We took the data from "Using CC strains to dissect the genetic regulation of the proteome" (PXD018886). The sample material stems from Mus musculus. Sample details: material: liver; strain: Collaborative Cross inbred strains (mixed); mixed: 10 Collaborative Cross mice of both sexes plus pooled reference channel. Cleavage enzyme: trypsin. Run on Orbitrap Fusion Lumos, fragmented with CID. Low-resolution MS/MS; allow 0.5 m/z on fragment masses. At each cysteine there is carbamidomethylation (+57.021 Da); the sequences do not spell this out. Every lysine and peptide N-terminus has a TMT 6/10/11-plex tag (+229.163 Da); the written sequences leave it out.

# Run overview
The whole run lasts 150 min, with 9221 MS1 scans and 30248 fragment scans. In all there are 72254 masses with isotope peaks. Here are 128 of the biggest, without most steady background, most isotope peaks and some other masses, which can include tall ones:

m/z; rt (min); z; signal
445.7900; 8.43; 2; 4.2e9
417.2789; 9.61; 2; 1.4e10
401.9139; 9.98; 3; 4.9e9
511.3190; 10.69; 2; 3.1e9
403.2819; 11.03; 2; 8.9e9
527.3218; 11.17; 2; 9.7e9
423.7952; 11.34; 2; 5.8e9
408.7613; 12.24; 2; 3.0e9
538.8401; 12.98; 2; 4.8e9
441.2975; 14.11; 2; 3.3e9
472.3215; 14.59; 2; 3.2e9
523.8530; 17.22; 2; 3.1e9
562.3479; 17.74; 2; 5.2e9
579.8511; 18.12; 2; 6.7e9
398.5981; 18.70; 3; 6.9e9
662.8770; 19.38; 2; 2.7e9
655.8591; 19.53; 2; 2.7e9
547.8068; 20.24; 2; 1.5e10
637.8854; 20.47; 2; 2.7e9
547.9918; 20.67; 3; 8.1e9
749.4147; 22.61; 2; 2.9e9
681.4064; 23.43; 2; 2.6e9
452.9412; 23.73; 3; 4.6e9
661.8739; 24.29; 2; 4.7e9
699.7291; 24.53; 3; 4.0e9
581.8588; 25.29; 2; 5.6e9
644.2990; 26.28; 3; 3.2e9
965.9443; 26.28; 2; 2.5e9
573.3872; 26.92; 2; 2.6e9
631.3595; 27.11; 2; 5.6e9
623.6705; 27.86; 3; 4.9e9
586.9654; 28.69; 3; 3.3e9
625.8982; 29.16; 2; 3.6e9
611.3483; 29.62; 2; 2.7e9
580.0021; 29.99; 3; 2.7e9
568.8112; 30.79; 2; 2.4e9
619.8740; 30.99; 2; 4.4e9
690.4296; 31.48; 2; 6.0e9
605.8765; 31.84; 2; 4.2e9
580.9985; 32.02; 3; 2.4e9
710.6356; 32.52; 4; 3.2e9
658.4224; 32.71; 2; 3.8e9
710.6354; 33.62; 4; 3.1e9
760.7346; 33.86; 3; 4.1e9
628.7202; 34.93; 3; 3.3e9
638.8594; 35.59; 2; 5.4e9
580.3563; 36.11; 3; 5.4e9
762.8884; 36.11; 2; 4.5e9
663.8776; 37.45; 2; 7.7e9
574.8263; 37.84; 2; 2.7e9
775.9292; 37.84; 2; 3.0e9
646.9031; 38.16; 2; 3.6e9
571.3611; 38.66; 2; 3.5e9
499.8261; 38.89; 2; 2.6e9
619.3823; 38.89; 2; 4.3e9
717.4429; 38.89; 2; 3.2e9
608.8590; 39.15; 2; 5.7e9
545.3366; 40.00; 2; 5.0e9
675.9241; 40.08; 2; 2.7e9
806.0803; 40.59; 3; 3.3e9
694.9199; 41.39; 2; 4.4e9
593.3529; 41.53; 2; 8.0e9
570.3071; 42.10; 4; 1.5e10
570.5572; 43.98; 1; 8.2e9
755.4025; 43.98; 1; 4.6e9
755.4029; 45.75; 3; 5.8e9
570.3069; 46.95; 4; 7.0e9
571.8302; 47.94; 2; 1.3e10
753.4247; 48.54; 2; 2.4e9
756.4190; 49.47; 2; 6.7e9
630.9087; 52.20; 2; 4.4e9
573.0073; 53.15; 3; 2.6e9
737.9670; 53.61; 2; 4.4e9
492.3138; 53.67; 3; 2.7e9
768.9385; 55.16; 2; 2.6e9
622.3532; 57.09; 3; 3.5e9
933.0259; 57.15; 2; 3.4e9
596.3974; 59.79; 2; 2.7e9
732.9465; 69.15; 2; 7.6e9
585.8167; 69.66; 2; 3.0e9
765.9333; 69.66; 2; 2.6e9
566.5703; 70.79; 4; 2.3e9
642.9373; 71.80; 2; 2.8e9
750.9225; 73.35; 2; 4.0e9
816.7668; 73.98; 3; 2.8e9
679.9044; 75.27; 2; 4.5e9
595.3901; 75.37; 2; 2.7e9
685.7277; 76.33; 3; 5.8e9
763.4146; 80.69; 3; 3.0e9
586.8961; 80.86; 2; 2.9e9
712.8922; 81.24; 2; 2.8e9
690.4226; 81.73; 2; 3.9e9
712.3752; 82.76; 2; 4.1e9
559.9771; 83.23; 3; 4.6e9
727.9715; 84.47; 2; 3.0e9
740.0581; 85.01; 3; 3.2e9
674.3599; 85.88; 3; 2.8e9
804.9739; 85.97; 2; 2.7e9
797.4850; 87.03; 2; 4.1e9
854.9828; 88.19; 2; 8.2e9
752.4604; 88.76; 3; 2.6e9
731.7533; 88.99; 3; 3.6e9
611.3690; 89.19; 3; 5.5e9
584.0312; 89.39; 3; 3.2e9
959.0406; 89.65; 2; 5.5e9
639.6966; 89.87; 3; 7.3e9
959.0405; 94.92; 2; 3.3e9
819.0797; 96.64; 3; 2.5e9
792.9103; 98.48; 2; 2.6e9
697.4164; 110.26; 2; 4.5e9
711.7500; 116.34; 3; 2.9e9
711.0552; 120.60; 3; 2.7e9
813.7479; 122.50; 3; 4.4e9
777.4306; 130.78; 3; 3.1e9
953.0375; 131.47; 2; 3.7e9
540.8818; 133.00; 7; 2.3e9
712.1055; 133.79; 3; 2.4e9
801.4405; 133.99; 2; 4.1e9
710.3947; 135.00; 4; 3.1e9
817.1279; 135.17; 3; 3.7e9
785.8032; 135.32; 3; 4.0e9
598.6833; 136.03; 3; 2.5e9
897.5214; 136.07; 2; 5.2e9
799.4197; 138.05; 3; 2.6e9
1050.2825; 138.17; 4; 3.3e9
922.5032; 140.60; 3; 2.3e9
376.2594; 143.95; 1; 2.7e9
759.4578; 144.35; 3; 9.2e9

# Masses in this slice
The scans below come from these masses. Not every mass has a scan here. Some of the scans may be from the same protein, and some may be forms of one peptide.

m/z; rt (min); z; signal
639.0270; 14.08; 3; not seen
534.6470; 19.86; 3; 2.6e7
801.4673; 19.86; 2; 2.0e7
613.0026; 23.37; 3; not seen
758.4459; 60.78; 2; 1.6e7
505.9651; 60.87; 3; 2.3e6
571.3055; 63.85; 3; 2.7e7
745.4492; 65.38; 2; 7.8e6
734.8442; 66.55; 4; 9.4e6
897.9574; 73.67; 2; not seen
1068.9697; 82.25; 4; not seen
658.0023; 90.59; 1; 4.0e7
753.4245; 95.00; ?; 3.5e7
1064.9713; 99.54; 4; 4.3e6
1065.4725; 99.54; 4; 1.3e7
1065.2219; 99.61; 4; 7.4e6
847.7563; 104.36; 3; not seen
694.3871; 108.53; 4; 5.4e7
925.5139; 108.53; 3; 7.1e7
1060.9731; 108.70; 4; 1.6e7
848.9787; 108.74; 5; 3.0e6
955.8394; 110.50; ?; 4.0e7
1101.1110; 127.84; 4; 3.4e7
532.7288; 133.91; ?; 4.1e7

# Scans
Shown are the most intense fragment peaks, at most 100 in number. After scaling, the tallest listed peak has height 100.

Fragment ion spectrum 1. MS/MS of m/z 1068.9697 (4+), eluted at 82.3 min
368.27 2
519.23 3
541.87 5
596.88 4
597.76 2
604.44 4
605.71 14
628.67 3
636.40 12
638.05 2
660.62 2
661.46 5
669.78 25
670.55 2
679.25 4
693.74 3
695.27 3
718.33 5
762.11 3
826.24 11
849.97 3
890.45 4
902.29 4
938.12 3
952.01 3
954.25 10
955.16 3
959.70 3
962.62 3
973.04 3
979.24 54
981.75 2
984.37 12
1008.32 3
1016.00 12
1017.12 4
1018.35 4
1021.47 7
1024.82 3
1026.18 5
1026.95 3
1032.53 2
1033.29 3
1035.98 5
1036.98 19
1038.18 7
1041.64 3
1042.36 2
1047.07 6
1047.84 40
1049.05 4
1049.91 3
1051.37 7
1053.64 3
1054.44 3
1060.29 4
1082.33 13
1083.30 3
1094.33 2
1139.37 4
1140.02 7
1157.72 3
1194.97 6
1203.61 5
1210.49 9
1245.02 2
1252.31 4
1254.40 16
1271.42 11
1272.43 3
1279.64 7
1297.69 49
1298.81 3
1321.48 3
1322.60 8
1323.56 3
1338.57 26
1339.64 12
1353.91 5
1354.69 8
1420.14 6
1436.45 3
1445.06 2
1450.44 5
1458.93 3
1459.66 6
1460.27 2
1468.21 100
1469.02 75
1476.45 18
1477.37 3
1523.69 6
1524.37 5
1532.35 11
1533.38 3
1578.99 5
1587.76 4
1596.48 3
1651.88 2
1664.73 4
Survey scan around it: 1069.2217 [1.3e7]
Annotation: y10 1271.42, y10^2 636.40, y17^2 1008.32, y19^2 +DF 1139.37, y22^2 +STQ 1297.69, y25^2 +PML 1468.21, y25^3 979.24, y26^2 +Q 1532.35, b3 +GTM 519.23, b4 +C 679.25, b6 +M(ox)Q 954.25, b7 +Q 1082.33, b8 +Q 1210.49, b8^2 605.71, b9 +Q 1338.57, b9^2 669.78, b9-NH3 1321.48, y6 or b5 826.24, y26-H2O^3 or y26-NH3^3 1016.00, y10-NH3 or y21^2 1254.40, b6+i 955.16, b7+i 1083.30, y10+i 1272.43, b9+i 1339.64
Ranked matches:
1) GTMCM(ox)QQQQPMLSTQDFNMAAEIDPM(ox)NSDVYHHR - 0.70
2) GTM(ox)CMQQQQPMLSTQDFNMAAEIDPM(ox)NSDVYHHR - 0.15
The fragments leave the site open.
Protein: Mitochondrial import receptor subunit TOM70 (Tomm70, Q9CZW5)

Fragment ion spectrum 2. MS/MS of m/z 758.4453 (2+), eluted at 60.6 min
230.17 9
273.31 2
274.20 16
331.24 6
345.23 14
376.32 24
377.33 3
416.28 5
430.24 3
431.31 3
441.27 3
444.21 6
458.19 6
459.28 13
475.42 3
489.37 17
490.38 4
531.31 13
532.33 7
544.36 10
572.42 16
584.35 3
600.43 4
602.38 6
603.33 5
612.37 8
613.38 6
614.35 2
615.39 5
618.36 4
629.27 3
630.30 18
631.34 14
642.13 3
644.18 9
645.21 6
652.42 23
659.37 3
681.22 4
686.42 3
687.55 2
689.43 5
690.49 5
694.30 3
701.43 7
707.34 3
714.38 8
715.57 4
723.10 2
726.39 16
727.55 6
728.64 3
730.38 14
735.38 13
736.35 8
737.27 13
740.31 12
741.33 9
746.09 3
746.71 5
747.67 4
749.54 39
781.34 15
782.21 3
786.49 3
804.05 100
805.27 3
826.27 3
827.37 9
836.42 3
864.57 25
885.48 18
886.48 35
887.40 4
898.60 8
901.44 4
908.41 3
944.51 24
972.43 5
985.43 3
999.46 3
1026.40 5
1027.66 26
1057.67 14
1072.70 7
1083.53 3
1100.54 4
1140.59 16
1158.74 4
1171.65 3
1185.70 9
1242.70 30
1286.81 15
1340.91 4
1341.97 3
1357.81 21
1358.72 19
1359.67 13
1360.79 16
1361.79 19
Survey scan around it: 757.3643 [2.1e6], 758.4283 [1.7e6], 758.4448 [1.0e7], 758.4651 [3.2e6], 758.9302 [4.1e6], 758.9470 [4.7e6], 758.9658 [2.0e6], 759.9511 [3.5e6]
Annotation: y1 +K 376.32, y2 +L 489.37, y3 +Y 652.42, y5 +YE 944.51, y6 +L 1057.67, y7 +Q 1185.70, b1 +T 331.24, b2 +Q 459.28, b3 +L 572.42, b4 +Y 735.38, b5 +E 864.57, b6 +Y 1027.66, b7 +L 1140.59, b2-H2O 441.27, a2 431.31, a3 544.36, p-H2O^2 749.54, y1+i 377.33, y2+i 490.38, b4+i 736.35
Ranked matches:
1) TQLYEYLK - 0.99
Protein: GRIP and coiled-coil domain-containing protein 2 (Gcc2, Q8CHG3)

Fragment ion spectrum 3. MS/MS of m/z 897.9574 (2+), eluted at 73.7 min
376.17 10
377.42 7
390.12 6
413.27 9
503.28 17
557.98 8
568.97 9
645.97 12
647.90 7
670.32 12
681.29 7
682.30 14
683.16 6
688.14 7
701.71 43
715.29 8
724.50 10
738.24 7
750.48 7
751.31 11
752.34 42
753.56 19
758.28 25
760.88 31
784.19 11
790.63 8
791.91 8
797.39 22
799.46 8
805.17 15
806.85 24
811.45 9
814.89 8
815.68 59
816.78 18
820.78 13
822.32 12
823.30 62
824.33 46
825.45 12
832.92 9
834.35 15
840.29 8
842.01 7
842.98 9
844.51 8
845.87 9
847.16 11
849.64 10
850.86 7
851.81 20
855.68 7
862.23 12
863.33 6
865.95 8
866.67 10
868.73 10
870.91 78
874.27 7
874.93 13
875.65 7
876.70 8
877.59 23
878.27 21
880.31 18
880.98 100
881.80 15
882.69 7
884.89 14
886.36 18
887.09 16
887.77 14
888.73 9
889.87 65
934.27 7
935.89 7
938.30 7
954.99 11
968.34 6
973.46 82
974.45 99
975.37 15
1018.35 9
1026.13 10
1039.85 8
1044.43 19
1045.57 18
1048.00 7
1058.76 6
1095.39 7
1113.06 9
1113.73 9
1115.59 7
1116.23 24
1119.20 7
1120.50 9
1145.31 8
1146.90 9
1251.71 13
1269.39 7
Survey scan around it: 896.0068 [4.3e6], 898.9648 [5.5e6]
Annotation: none made
Ranked matches: no peptide assigned

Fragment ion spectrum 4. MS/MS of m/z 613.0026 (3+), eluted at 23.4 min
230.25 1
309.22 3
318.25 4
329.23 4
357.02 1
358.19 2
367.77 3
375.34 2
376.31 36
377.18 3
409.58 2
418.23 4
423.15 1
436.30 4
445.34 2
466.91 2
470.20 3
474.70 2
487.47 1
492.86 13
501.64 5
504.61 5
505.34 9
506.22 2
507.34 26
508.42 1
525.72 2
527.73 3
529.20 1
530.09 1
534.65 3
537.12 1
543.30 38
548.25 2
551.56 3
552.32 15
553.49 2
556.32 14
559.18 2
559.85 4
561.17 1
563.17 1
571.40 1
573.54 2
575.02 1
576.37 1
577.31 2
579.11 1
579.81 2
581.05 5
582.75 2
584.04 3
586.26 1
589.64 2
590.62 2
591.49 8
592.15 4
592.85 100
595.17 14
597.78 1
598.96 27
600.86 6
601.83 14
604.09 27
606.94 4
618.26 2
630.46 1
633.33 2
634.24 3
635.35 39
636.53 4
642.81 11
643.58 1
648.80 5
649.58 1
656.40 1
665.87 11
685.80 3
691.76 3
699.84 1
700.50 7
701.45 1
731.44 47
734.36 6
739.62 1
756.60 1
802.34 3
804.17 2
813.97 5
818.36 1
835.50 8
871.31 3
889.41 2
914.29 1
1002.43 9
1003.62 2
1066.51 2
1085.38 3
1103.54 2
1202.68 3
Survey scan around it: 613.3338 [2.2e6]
Annotation: y1 +K 376.31, y2 +M 507.34, y3 +Q 635.35, y3^2 318.25, y4 +V 734.36, y4^2 367.77, y5 +T 835.50, y5^2 418.23, b3 +SQN 559.18, b5 +DQ 802.34, b6 +S 889.41, b7 +I 1002.43, b8 +T 1103.54, b8^2 552.32, b9 +V 1202.68, b9^2 601.83, b10^2 +Q 665.87, b11^2 +M 731.44, b6-H2O^2 436.30, b7-H2O^2 492.86, b8-H2O^2 543.30, b9-H2O^2 592.85, y1+i 377.18, y2+i 508.42, y3+i 636.53, b7+i 1003.62
Ranked matches:
1) SQNDQSITVQMK - 0.99
Protein: GRIP and coiled-coil domain-containing protein 2 (Gcc2, Q8CHG3)

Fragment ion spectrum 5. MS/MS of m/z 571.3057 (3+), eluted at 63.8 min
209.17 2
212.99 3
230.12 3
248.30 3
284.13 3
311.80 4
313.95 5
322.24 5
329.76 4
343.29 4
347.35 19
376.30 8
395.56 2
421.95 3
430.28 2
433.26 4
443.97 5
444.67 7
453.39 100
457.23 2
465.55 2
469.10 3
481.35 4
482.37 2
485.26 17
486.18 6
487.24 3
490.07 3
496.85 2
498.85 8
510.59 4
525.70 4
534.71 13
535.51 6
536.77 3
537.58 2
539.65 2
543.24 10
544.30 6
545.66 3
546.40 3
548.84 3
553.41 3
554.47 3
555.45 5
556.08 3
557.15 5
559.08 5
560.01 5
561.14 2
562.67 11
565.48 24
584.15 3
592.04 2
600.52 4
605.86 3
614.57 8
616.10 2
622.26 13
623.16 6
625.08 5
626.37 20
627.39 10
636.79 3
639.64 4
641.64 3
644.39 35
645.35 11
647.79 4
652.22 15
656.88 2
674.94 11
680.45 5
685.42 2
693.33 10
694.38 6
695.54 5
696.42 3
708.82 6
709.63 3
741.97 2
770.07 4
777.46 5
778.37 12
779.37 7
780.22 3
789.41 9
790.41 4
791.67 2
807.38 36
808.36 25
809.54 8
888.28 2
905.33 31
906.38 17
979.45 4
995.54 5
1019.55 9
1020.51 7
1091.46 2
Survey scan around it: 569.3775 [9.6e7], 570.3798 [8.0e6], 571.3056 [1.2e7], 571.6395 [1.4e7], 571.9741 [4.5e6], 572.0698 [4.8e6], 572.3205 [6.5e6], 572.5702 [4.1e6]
Annotation: y2 +FR 322.24, y3 +Y 485.26, y4 +H 622.26, y5 +A 693.33, y5^2 347.35, y7 +PD 905.33, y7^2 453.39, y8^2 +Y 534.71, b1 +L 343.29, b2 +S 430.28, b3 +L 543.24, b4 +T 644.39, b5 +Y 807.38, b7 +PD 1019.55, b9^2 +AH 614.57, b4-H2O 626.37, b5-H2O 789.41, p-H2O^3 565.48, y3+i 486.18, y4+i 623.16, b4-H2O+i 627.39, b4+i 645.35, y5+i 694.38, b5-H2O+i 790.41, y7+i 906.38, b7+i 1020.51
Ranked matches:
1) LSLTYPDAHYFR - 0.99
Protein: Sphingomyelin phosphodiesterase 2 (Smpd2, O70572)

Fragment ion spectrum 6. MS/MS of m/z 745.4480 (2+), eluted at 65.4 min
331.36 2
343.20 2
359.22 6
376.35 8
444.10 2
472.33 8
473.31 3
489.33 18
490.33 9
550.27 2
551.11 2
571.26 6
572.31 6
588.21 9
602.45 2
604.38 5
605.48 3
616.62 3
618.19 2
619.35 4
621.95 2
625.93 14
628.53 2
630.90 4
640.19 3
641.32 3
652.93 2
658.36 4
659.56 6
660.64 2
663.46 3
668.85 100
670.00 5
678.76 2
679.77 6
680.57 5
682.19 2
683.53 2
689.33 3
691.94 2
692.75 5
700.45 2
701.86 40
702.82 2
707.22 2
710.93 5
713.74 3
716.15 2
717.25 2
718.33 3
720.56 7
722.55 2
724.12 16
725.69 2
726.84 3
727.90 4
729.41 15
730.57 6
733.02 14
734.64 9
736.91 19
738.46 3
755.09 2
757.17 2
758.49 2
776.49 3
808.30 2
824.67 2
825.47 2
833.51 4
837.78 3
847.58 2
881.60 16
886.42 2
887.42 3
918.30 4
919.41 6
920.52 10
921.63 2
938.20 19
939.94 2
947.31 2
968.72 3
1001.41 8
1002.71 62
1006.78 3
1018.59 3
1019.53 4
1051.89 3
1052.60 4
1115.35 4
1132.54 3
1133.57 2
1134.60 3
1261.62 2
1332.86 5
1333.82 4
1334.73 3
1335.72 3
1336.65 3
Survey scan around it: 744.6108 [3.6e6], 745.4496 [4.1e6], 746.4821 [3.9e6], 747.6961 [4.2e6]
Annotation: y1 +K 376.35, y2 +L 489.33, y3 +D 604.38, y6 +SVE 919.41, y7 +V 1018.59, b2 +EL 472.33, b3 +V 571.26, b4 +S 658.36, b7 +VED 1001.41, a5 729.41, b2+i 473.31
Ranked matches:
1) ELVSVEDLK - 0.90
Protein: Mitochondrial fission 1 protein (Fis1, Q9CQ92)

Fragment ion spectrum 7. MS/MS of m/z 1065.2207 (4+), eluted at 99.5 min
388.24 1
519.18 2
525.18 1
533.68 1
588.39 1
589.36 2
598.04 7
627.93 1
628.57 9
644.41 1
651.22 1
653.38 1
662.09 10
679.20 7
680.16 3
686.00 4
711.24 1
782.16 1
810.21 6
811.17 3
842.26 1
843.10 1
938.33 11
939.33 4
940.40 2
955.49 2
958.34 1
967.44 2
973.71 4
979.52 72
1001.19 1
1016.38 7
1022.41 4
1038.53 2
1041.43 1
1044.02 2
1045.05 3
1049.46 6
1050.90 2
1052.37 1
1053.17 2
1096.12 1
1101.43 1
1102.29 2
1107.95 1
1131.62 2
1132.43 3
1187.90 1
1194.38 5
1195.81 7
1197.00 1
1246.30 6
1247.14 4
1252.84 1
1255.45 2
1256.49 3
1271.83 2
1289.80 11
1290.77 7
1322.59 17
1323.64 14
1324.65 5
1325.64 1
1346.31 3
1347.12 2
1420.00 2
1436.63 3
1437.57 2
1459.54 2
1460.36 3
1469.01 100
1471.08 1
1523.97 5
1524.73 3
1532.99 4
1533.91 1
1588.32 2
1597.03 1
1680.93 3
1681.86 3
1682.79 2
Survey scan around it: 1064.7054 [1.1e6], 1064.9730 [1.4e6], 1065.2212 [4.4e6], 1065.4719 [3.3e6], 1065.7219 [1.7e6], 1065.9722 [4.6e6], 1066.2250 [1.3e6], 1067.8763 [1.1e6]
Annotation: y10 1255.45, y10^2 628.57, y11^2 +D 686.00, y19^2 1131.62, y21^2 +TQ 1246.30, y22^2 +S 1289.80, y23^2 +L 1346.31, y25^3 +PM(ox) 979.52, b4 679.20, b5 +M 810.21, b6 +Q 938.33, b8 +QQ 1194.38, b9 +Q 1322.59, b7-NH3 1049.46, b9^2 or b4-NH3 662.09, b4+i 680.16, b5+i 811.17, b6+i 939.33, b9+i 1323.64
Ranked matches:
1) GTMCMQQQQPM(ox)LSTQDFNMAAEIDPMNSDVYHHR selected as M+1 - 0.45
2) GTMCMQQQQPM(ox)LSTQDFN(deam)MAAEIDPMNSDVYHHR - 0.20
3) GTMCMQQQQPM(ox)LSTQ(deam)DFNMAAEIDPMNSDVYHHR - 0.10
Protein: Mitochondrial import receptor subunit TOM70 (Tomm70, Q9CZW5), if the peptide is right

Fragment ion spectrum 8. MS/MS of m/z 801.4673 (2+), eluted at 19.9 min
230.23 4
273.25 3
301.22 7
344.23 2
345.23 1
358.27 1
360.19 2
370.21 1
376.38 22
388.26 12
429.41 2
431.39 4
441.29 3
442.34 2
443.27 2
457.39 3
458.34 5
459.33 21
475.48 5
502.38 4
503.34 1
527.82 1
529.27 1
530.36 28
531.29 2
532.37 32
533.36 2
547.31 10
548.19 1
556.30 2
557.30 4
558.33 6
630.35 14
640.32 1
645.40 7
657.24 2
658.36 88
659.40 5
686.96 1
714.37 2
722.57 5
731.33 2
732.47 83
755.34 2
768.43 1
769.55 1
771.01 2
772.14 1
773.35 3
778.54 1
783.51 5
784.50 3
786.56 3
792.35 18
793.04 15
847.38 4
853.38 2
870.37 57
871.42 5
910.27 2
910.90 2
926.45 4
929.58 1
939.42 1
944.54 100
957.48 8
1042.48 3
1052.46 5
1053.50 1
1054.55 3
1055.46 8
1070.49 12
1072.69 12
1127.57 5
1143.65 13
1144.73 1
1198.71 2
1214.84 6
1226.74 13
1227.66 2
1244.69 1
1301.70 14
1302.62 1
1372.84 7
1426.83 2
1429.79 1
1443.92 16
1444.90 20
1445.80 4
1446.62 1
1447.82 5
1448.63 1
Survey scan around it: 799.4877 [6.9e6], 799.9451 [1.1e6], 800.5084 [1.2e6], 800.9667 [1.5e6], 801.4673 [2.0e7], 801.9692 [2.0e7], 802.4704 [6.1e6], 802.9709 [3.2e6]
Annotation: y1 +K 376.38, y2 +V 475.48, y3 +G 532.37, y4 +I 645.40, y5 +S 732.47, y6 +D 847.38, y7 +P 944.54, y8 +Q 1072.69, y9 +A 1143.65, y10 +A 1214.84, y11 +S 1301.70, b1 +A 301.22, b2 +S 388.26, b3 +A 459.33, b4 +A 530.36, b5 +Q 658.36, b7 +PD 870.37, b8 +S 957.48, b9 +I 1070.49, b10 +G 1127.57, b11 +V 1226.74, y2-H2O 457.39, y2-NH3 458.34, y7-H2O 926.45, y8-H2O 1054.55, b3-H2O 441.29, b7-NH3 853.38, b9-H2O 1052.46, a1 273.25, a2 360.19, a3 431.39, a4 502.38, a5 630.35, a9 1042.48, p-H2O^2 792.35, b4+i 531.29, y3+i 533.36, b5+i 659.40, b7+i 871.42, y9+i 1144.73, b11+i 1227.66, y11+i 1302.62
Ranked matches:
1) ASAAQPDSIGVK - 0.99
Protein: E3 ubiquitin/ISG15 ligase TRIM25 (Trim25, Q3U3X7)

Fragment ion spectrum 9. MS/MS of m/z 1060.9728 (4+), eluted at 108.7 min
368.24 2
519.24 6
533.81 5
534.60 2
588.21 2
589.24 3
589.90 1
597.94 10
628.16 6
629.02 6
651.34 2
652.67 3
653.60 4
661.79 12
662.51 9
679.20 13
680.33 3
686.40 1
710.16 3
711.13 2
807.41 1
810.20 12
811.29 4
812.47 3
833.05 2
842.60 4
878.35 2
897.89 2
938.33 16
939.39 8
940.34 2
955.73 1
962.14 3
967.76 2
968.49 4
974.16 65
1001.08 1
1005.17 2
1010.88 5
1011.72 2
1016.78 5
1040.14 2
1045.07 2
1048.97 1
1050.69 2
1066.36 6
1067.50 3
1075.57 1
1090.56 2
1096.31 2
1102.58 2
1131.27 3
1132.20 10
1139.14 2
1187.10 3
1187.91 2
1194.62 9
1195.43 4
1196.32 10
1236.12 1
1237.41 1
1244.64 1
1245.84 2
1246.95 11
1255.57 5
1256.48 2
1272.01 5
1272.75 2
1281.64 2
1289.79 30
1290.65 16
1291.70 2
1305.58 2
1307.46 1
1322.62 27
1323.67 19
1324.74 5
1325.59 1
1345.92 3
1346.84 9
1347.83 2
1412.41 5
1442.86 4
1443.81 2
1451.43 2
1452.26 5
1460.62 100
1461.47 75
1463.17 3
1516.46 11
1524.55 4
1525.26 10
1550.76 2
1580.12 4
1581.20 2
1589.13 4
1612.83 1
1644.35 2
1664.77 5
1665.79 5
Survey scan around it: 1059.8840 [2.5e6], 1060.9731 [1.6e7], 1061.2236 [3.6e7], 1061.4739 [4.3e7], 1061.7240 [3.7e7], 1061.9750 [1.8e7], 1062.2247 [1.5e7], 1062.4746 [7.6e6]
Annotation: y10 1255.57, y22^2 1289.79, y25^2 +PML 1460.62, y25^3 974.16, b3 +GTM 519.24, b4 +C 679.20, b5 +M 810.20, b6 +Q 938.33, b7 +Q 1066.36, b8 +Q 1194.62, b8^2 597.94, b9 +Q 1322.62, b27^2 1664.77, b9^2 or y17-NH3^3 661.79, b4+i 680.33, b5+i 811.29, b6+i 939.39, b7+i 1067.50, y10+i 1256.48, b9+i 1323.67
Ranked matches:
1) GTMCMQQQQPMLSTQDFNMAAEIDPMNSDVYHHR - 0.99
Protein: Mitochondrial import receptor subunit TOM70 (Tomm70, Q9CZW5)

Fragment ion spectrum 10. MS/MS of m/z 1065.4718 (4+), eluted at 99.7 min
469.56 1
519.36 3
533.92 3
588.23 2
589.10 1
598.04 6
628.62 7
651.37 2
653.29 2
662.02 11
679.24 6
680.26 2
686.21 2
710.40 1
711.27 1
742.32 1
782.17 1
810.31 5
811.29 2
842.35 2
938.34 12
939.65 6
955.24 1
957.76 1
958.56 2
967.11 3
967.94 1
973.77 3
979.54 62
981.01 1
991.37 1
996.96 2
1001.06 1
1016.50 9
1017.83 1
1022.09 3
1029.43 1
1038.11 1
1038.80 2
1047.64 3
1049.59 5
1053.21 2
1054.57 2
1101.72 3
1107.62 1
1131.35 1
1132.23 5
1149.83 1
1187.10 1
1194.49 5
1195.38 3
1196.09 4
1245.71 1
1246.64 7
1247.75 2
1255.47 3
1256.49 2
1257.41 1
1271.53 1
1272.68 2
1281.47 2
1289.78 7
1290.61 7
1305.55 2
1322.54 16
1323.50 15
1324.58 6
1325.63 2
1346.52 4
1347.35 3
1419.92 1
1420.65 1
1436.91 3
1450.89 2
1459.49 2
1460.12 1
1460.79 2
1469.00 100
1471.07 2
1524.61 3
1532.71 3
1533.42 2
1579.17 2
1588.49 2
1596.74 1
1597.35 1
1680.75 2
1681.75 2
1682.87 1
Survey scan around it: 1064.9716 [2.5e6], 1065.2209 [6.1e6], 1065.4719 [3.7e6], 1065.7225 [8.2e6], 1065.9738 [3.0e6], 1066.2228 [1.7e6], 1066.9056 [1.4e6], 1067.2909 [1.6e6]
Annotation: y10 1255.47, y19^2 1132.23, y20^2 +Q 1196.09, y21^2 +T 1246.64, y23^2 +LS 1346.52, y25^2 +PM(ox) 1469.00, y25^3 979.54, y26^2 +Q 1532.71, b3 +GTM 519.36, b4 +C 679.24, b5 +M 810.31, b6 +Q 938.34, b8 +QQ 1194.49, b9 +Q 1322.54, y26-NH3^3 or y26-H2O^3 1016.50, b4+i 680.26, b5+i 811.29, b8+i 1195.38, y10+i 1256.49
Ranked matches:
1) GTMCMQQQQPM(ox)LSTQDFN(deam)MAAEIDPMNSDVYHHR selected as M+1 - 0.75
2) GTMCMQQQQPM(ox)LSTQ(deam)DFNMAAEIDPMNSDVYHHR selected as M+1 - 0.10
Protein: Mitochondrial import receptor subunit TOM70 (Tomm70, Q9CZW5)

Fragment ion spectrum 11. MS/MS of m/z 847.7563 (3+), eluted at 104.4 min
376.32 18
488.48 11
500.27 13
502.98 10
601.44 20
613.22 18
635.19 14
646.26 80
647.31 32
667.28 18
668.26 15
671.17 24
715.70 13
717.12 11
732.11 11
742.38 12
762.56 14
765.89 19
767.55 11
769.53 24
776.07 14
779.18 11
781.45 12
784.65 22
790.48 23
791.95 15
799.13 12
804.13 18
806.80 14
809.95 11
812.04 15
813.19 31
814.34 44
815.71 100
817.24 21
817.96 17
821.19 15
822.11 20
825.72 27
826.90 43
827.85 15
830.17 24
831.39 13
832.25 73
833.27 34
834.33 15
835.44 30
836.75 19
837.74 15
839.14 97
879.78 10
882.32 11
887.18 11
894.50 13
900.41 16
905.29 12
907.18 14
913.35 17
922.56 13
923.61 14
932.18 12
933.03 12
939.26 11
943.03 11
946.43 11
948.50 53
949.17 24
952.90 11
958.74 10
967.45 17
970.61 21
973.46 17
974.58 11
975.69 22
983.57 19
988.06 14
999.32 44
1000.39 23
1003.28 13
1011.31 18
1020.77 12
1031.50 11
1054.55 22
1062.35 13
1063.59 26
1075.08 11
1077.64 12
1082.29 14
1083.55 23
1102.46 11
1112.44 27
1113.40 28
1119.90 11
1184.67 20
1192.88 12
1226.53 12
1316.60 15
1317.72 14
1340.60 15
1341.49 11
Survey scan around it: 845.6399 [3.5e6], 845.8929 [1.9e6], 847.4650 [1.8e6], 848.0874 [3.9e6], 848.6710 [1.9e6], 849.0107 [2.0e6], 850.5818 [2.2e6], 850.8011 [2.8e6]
Annotation: y5 667.28, y8 +CGD 999.32, y9 +I 1112.44, y10^2 +I 613.22, y11 +D 1340.60, y16^2 948.50, b4 646.26, b6 +PA 814.34, b8 +CQ 1102.46, b10 +VD 1316.60, a7 946.43, b4+i 647.31, y8+i 1000.39, b10+i 1317.72, y11+i 1341.49
Ranked matches:
1) MGLDPACQVDIICGDHLLER - 0.99
Protein: Polycomb group RING finger protein 6 (Pcgf6, Q99NA9)

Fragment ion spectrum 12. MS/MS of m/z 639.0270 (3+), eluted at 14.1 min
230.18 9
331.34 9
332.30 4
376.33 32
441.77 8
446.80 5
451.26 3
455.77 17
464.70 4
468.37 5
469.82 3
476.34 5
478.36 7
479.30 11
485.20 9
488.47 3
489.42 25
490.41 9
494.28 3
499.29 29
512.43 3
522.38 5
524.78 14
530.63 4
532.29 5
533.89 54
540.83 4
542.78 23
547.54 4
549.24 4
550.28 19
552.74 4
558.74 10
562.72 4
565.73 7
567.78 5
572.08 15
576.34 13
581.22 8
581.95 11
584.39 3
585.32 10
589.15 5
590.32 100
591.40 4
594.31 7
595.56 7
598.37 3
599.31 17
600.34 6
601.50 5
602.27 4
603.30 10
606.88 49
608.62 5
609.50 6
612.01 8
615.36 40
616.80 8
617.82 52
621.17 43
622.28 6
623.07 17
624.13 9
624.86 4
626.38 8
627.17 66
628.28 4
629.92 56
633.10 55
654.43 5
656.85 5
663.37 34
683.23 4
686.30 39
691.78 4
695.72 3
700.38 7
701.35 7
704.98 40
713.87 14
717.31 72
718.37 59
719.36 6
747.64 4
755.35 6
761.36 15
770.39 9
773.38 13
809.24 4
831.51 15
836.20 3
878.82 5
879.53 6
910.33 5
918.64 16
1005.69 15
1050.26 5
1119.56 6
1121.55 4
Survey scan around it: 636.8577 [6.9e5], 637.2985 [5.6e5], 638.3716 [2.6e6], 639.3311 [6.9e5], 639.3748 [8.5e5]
Annotation: y1 +K 376.33, y2 +I 489.42, y3 +T 590.32, y5 +IQ 831.51, y6 +S 918.64, y7 +S 1005.69, y8^2 +H 572.08, y9^2 +S 615.36, b5 686.30, b6 +S 773.38, b7 +H 910.33, b7^2 455.77, b8^2 +S 499.29, b9^2 +S 542.78, b10^2 +I 599.31, b11^2 +Q 663.37, b12^2 +T 713.87, b13^2 +I 770.39, y4-H2O 700.38, b6-H2O 755.35, b9-H2O^2 533.89, b12-H2O^2 704.98, b13-H2O^2 761.36, p-H2O^3 633.10, y2+i 490.41, y3+i 591.40
Ranked matches:
1) AAAQDSHSSIQTIK - 0.99
Protein: RB1-inducible coiled-coil protein 1 (Rb1cc1, Q9ESK9)

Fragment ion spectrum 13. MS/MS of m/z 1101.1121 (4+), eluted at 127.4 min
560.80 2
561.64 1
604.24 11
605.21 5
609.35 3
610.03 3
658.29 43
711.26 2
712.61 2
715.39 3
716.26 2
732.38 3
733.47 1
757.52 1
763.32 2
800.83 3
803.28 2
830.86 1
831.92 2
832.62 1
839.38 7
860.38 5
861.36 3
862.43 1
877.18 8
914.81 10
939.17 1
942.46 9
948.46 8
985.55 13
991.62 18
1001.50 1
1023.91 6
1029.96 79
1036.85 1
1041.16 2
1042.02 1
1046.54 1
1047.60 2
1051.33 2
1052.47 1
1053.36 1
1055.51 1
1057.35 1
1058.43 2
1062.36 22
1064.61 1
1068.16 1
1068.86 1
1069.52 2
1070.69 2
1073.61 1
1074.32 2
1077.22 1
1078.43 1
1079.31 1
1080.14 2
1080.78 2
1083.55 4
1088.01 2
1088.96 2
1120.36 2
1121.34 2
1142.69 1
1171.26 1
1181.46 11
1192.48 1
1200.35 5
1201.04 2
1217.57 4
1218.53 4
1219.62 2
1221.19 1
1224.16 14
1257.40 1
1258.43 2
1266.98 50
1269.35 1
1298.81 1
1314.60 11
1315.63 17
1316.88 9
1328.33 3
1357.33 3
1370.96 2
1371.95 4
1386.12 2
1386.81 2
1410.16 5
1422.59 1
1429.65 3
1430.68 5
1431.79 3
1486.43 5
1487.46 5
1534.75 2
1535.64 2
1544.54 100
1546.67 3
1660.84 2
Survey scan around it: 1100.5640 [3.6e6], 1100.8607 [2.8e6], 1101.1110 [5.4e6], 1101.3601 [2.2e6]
Annotation: y6 604.24, y7 +Q 732.38, y9 +GA 860.38, y12 +PPY 1217.57, y12^2 609.35, y13 +P 1314.60, y13^2 658.29, y14 +D 1429.65, b20^2 1370.96, y6+i 605.21, y7+i 733.47, y9+i 861.36
Ranked matches:
1) SKPPKPQVLPDSGGPLIDLLTEDPPPYGAQPSSSAR selected as M+2 - 0.90
Protein: Gag-Pol polyprotein (gag-pro-pol, G4V4Z1)

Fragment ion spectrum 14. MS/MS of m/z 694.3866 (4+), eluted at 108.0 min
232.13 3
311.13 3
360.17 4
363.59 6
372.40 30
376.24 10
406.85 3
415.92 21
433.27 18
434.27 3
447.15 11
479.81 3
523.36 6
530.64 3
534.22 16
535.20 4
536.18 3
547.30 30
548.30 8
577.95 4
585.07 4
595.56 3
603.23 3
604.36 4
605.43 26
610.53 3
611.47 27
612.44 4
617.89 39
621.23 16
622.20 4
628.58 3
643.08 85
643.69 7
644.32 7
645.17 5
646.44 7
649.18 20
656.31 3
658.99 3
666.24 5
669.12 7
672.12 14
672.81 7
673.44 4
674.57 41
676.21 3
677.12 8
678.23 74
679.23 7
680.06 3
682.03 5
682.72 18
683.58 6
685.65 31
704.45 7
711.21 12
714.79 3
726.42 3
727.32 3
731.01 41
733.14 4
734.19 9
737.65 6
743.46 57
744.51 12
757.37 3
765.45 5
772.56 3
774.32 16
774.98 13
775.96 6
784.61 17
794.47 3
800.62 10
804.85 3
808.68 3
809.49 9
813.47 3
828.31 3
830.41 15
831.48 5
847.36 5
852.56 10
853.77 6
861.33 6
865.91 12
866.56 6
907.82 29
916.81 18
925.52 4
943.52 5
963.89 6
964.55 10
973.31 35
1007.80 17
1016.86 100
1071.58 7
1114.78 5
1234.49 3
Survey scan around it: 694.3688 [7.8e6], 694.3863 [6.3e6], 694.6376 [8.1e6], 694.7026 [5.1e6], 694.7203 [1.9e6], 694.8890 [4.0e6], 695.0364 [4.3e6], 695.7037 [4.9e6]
Annotation: y1 +K 376.24, y2 +G 433.27, y3 +N 547.30, y4 +V 646.44, y5 +P 743.46, y5^2 372.40, y6 +S 830.41, y6^2 415.92, y7 +L 943.52, y9^2 +YT 604.36, y10^2 +F 678.23, b8^2 711.21, b9^2 +F 784.61, b10^2 +Y 865.91, b11^2 +T 916.81, b12^2 +L 973.31, b13^2 +S 1016.86, y7-H2O 925.52, a2 674.57, y2+i 434.27, y3+i 548.30, y5+i 744.51, y6+i 831.48
Ranked matches:
1) DKPTYDEIFYTLSPVNGK - 0.99
Protein: EH domain-containing protein 1 (Ehd1, Q9WVK4)

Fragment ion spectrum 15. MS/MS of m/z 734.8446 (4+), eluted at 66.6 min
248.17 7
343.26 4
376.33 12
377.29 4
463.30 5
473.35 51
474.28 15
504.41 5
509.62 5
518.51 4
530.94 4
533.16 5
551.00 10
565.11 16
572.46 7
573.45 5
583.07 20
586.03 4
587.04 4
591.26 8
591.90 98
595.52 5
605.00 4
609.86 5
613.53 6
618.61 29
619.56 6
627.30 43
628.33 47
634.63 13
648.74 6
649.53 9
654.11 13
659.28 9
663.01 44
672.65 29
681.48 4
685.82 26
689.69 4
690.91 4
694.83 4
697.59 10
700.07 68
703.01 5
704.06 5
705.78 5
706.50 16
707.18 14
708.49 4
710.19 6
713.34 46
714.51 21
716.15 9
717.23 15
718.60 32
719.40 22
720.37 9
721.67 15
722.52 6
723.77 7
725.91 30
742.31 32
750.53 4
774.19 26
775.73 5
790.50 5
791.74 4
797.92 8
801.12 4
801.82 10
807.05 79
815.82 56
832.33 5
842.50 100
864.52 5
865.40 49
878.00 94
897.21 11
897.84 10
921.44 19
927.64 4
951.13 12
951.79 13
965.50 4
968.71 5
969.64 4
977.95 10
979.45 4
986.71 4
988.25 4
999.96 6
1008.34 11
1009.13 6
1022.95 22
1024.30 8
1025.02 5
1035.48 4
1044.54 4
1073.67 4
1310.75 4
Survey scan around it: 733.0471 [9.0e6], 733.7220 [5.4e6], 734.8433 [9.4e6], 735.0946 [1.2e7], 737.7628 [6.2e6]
Annotation: y10^2 628.33, y11^2 +D 685.82, y12^2 +I 742.31, y13^2 +E 807.05, y14^2 +A 842.50, y15^2 +A 878.00, y16^2 +M(ox) 951.79, y16^3 634.63, y17^2 +N 1008.34, y17^3 672.65, y18^3 +F 721.67, y22^3 865.40, b1 +L 343.26, b4 +STQ 659.28, b6 +DF 921.44, b7 +N 1035.48, b8^2 +M(ox) 591.90, b10^2 +AA 663.01, y13-H2O^2 797.92, b11-H2O^2 718.60
Ranked matches:
1) LSTQDFNM(ox)AAEIDPMNSDVYHHR - 0.99
Protein: Mitochondrial import receptor subunit TOM70 (Tomm70, Q9CZW5)

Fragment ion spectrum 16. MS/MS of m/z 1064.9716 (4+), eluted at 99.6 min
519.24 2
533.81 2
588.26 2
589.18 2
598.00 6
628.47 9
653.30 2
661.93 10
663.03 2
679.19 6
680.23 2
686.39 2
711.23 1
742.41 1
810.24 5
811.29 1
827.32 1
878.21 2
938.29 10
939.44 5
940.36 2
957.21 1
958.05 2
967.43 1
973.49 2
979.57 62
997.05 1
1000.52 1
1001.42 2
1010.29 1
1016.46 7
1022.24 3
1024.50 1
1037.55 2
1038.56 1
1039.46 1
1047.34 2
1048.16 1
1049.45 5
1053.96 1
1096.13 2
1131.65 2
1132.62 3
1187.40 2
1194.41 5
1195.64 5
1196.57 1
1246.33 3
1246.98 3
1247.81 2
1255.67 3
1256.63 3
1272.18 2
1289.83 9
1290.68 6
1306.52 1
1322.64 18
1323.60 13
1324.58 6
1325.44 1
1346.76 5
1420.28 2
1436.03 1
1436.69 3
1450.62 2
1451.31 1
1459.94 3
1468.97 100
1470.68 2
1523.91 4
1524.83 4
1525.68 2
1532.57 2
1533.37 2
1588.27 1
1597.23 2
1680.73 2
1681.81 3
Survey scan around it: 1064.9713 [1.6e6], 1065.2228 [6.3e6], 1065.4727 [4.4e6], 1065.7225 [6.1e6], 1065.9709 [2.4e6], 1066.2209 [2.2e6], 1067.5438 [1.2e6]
Against scan 9, this peptide measures about 16.00 Da heavier. Recurring here: scan 9's b3, b4, b5, b6, b8, b9 and y22^2. Shifted by that mass, divided by the ion's charge: scan 9's y25^3 to 979.57.
Annotation: y10^2 628.47, y19^2 1131.65, y20^2 +Q 1195.64, y22^2 +ST 1289.83, y25^3 +PM(ox)L 979.57, y26^2 +Q 1532.57, b3 +GTM 519.24, b4 +C 679.19, b5 +M 810.24, b6 +Q 938.29, b8 +QQ 1194.41, b9 +Q 1322.64, b9^2 661.93, b4+i 680.23, b5+i 811.29, b6+i 939.44, b9+i 1323.60
Ranked matches:
1) GTMCMQQQQPM(ox)LSTQDFNMAAEIDPMNSDVYHHR - 0.90
2) GTMCMQQQQPMLSTQDFNM(ox)AAEIDPMNSDVYHHR - 0.10
The fragments leave the site open.
Protein: Mitochondrial import receptor subunit TOM70 (Tomm70, Q9CZW5)

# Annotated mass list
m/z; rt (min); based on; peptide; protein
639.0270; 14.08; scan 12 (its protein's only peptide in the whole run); AAAQDSHSSIQTIK; Rb1cc1 (rests on one peptide)
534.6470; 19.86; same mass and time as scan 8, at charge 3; ASAAQPDSIGVK; Trim25
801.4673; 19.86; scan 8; ASAAQPDSIGVK; Trim25
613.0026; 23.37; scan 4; SQNDQSITVQMK; Gcc2
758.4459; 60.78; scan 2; TQLYEYLK; Gcc2
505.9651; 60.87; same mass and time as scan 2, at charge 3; TQLYEYLK; Gcc2
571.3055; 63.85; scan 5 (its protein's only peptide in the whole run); LSLTYPDAHYFR; Smpd2 (rests on one peptide)
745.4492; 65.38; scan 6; ELVSVEDLK; Fis1
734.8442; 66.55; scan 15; LSTQDFNM(ox)AAEIDPMNSDVYHHR; Tomm70
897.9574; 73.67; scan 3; not assigned; -
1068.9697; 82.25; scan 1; GTMCM(ox)QQQQPMLSTQDFNMAAEIDPM(ox)NSDVYHHR (site uncertain); Tomm70
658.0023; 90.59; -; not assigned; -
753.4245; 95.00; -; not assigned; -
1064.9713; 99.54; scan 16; GTMCMQQQQPM(ox)LSTQDFNMAAEIDPMNSDVYHHR (site uncertain); Tomm70
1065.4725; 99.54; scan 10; GTMCMQQQQPM(ox)LSTQDFN(deam)MAAEIDPMNSDVYHHR selected as M+1 (uncertain); Tomm70
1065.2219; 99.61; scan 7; GTMCMQQQQPM(ox)LSTQDFNMAAEIDPMNSDVYHHR selected as M+1 (only a guess); Tomm70, if the peptide is right
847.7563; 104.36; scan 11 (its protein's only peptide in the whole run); MGLDPACQVDIICGDHLLER; Pcgf6 (rests on one peptide)
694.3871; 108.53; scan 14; DKPTYDEIFYTLSPVNGK; Ehd1
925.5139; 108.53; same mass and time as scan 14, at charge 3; DKPTYDEIFYTLSPVNGK; Ehd1
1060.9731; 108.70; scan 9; GTMCMQQQQPMLSTQDFNMAAEIDPMNSDVYHHR; Tomm70
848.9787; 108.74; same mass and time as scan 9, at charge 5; GTMCMQQQQPMLSTQDFNMAAEIDPMNSDVYHHR; Tomm70
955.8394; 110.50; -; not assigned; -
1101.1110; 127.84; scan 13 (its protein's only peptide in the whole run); SKPPKPQVLPDSGGPLIDLLTEDPPPYGAQPSSSAR selected as M+2; gag-pro-pol (rests on one peptide)
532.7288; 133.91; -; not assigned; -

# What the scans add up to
- Scans 1, 9, 10, 15 and 16: 2 peptides of Mitochondrial import receptor subunit TOM70 (Tomm70, Q9CZW5). These scans cover residues 377-410 of its 611 residues. Scan 7 may belong here too.
- Scans 2 and 4: 2 peptides of GRIP and coiled-coil domain-containing protein 2 (Gcc2, Q8CHG3). These scans cover residues 655-666 and 748-755 of its 1680 residues.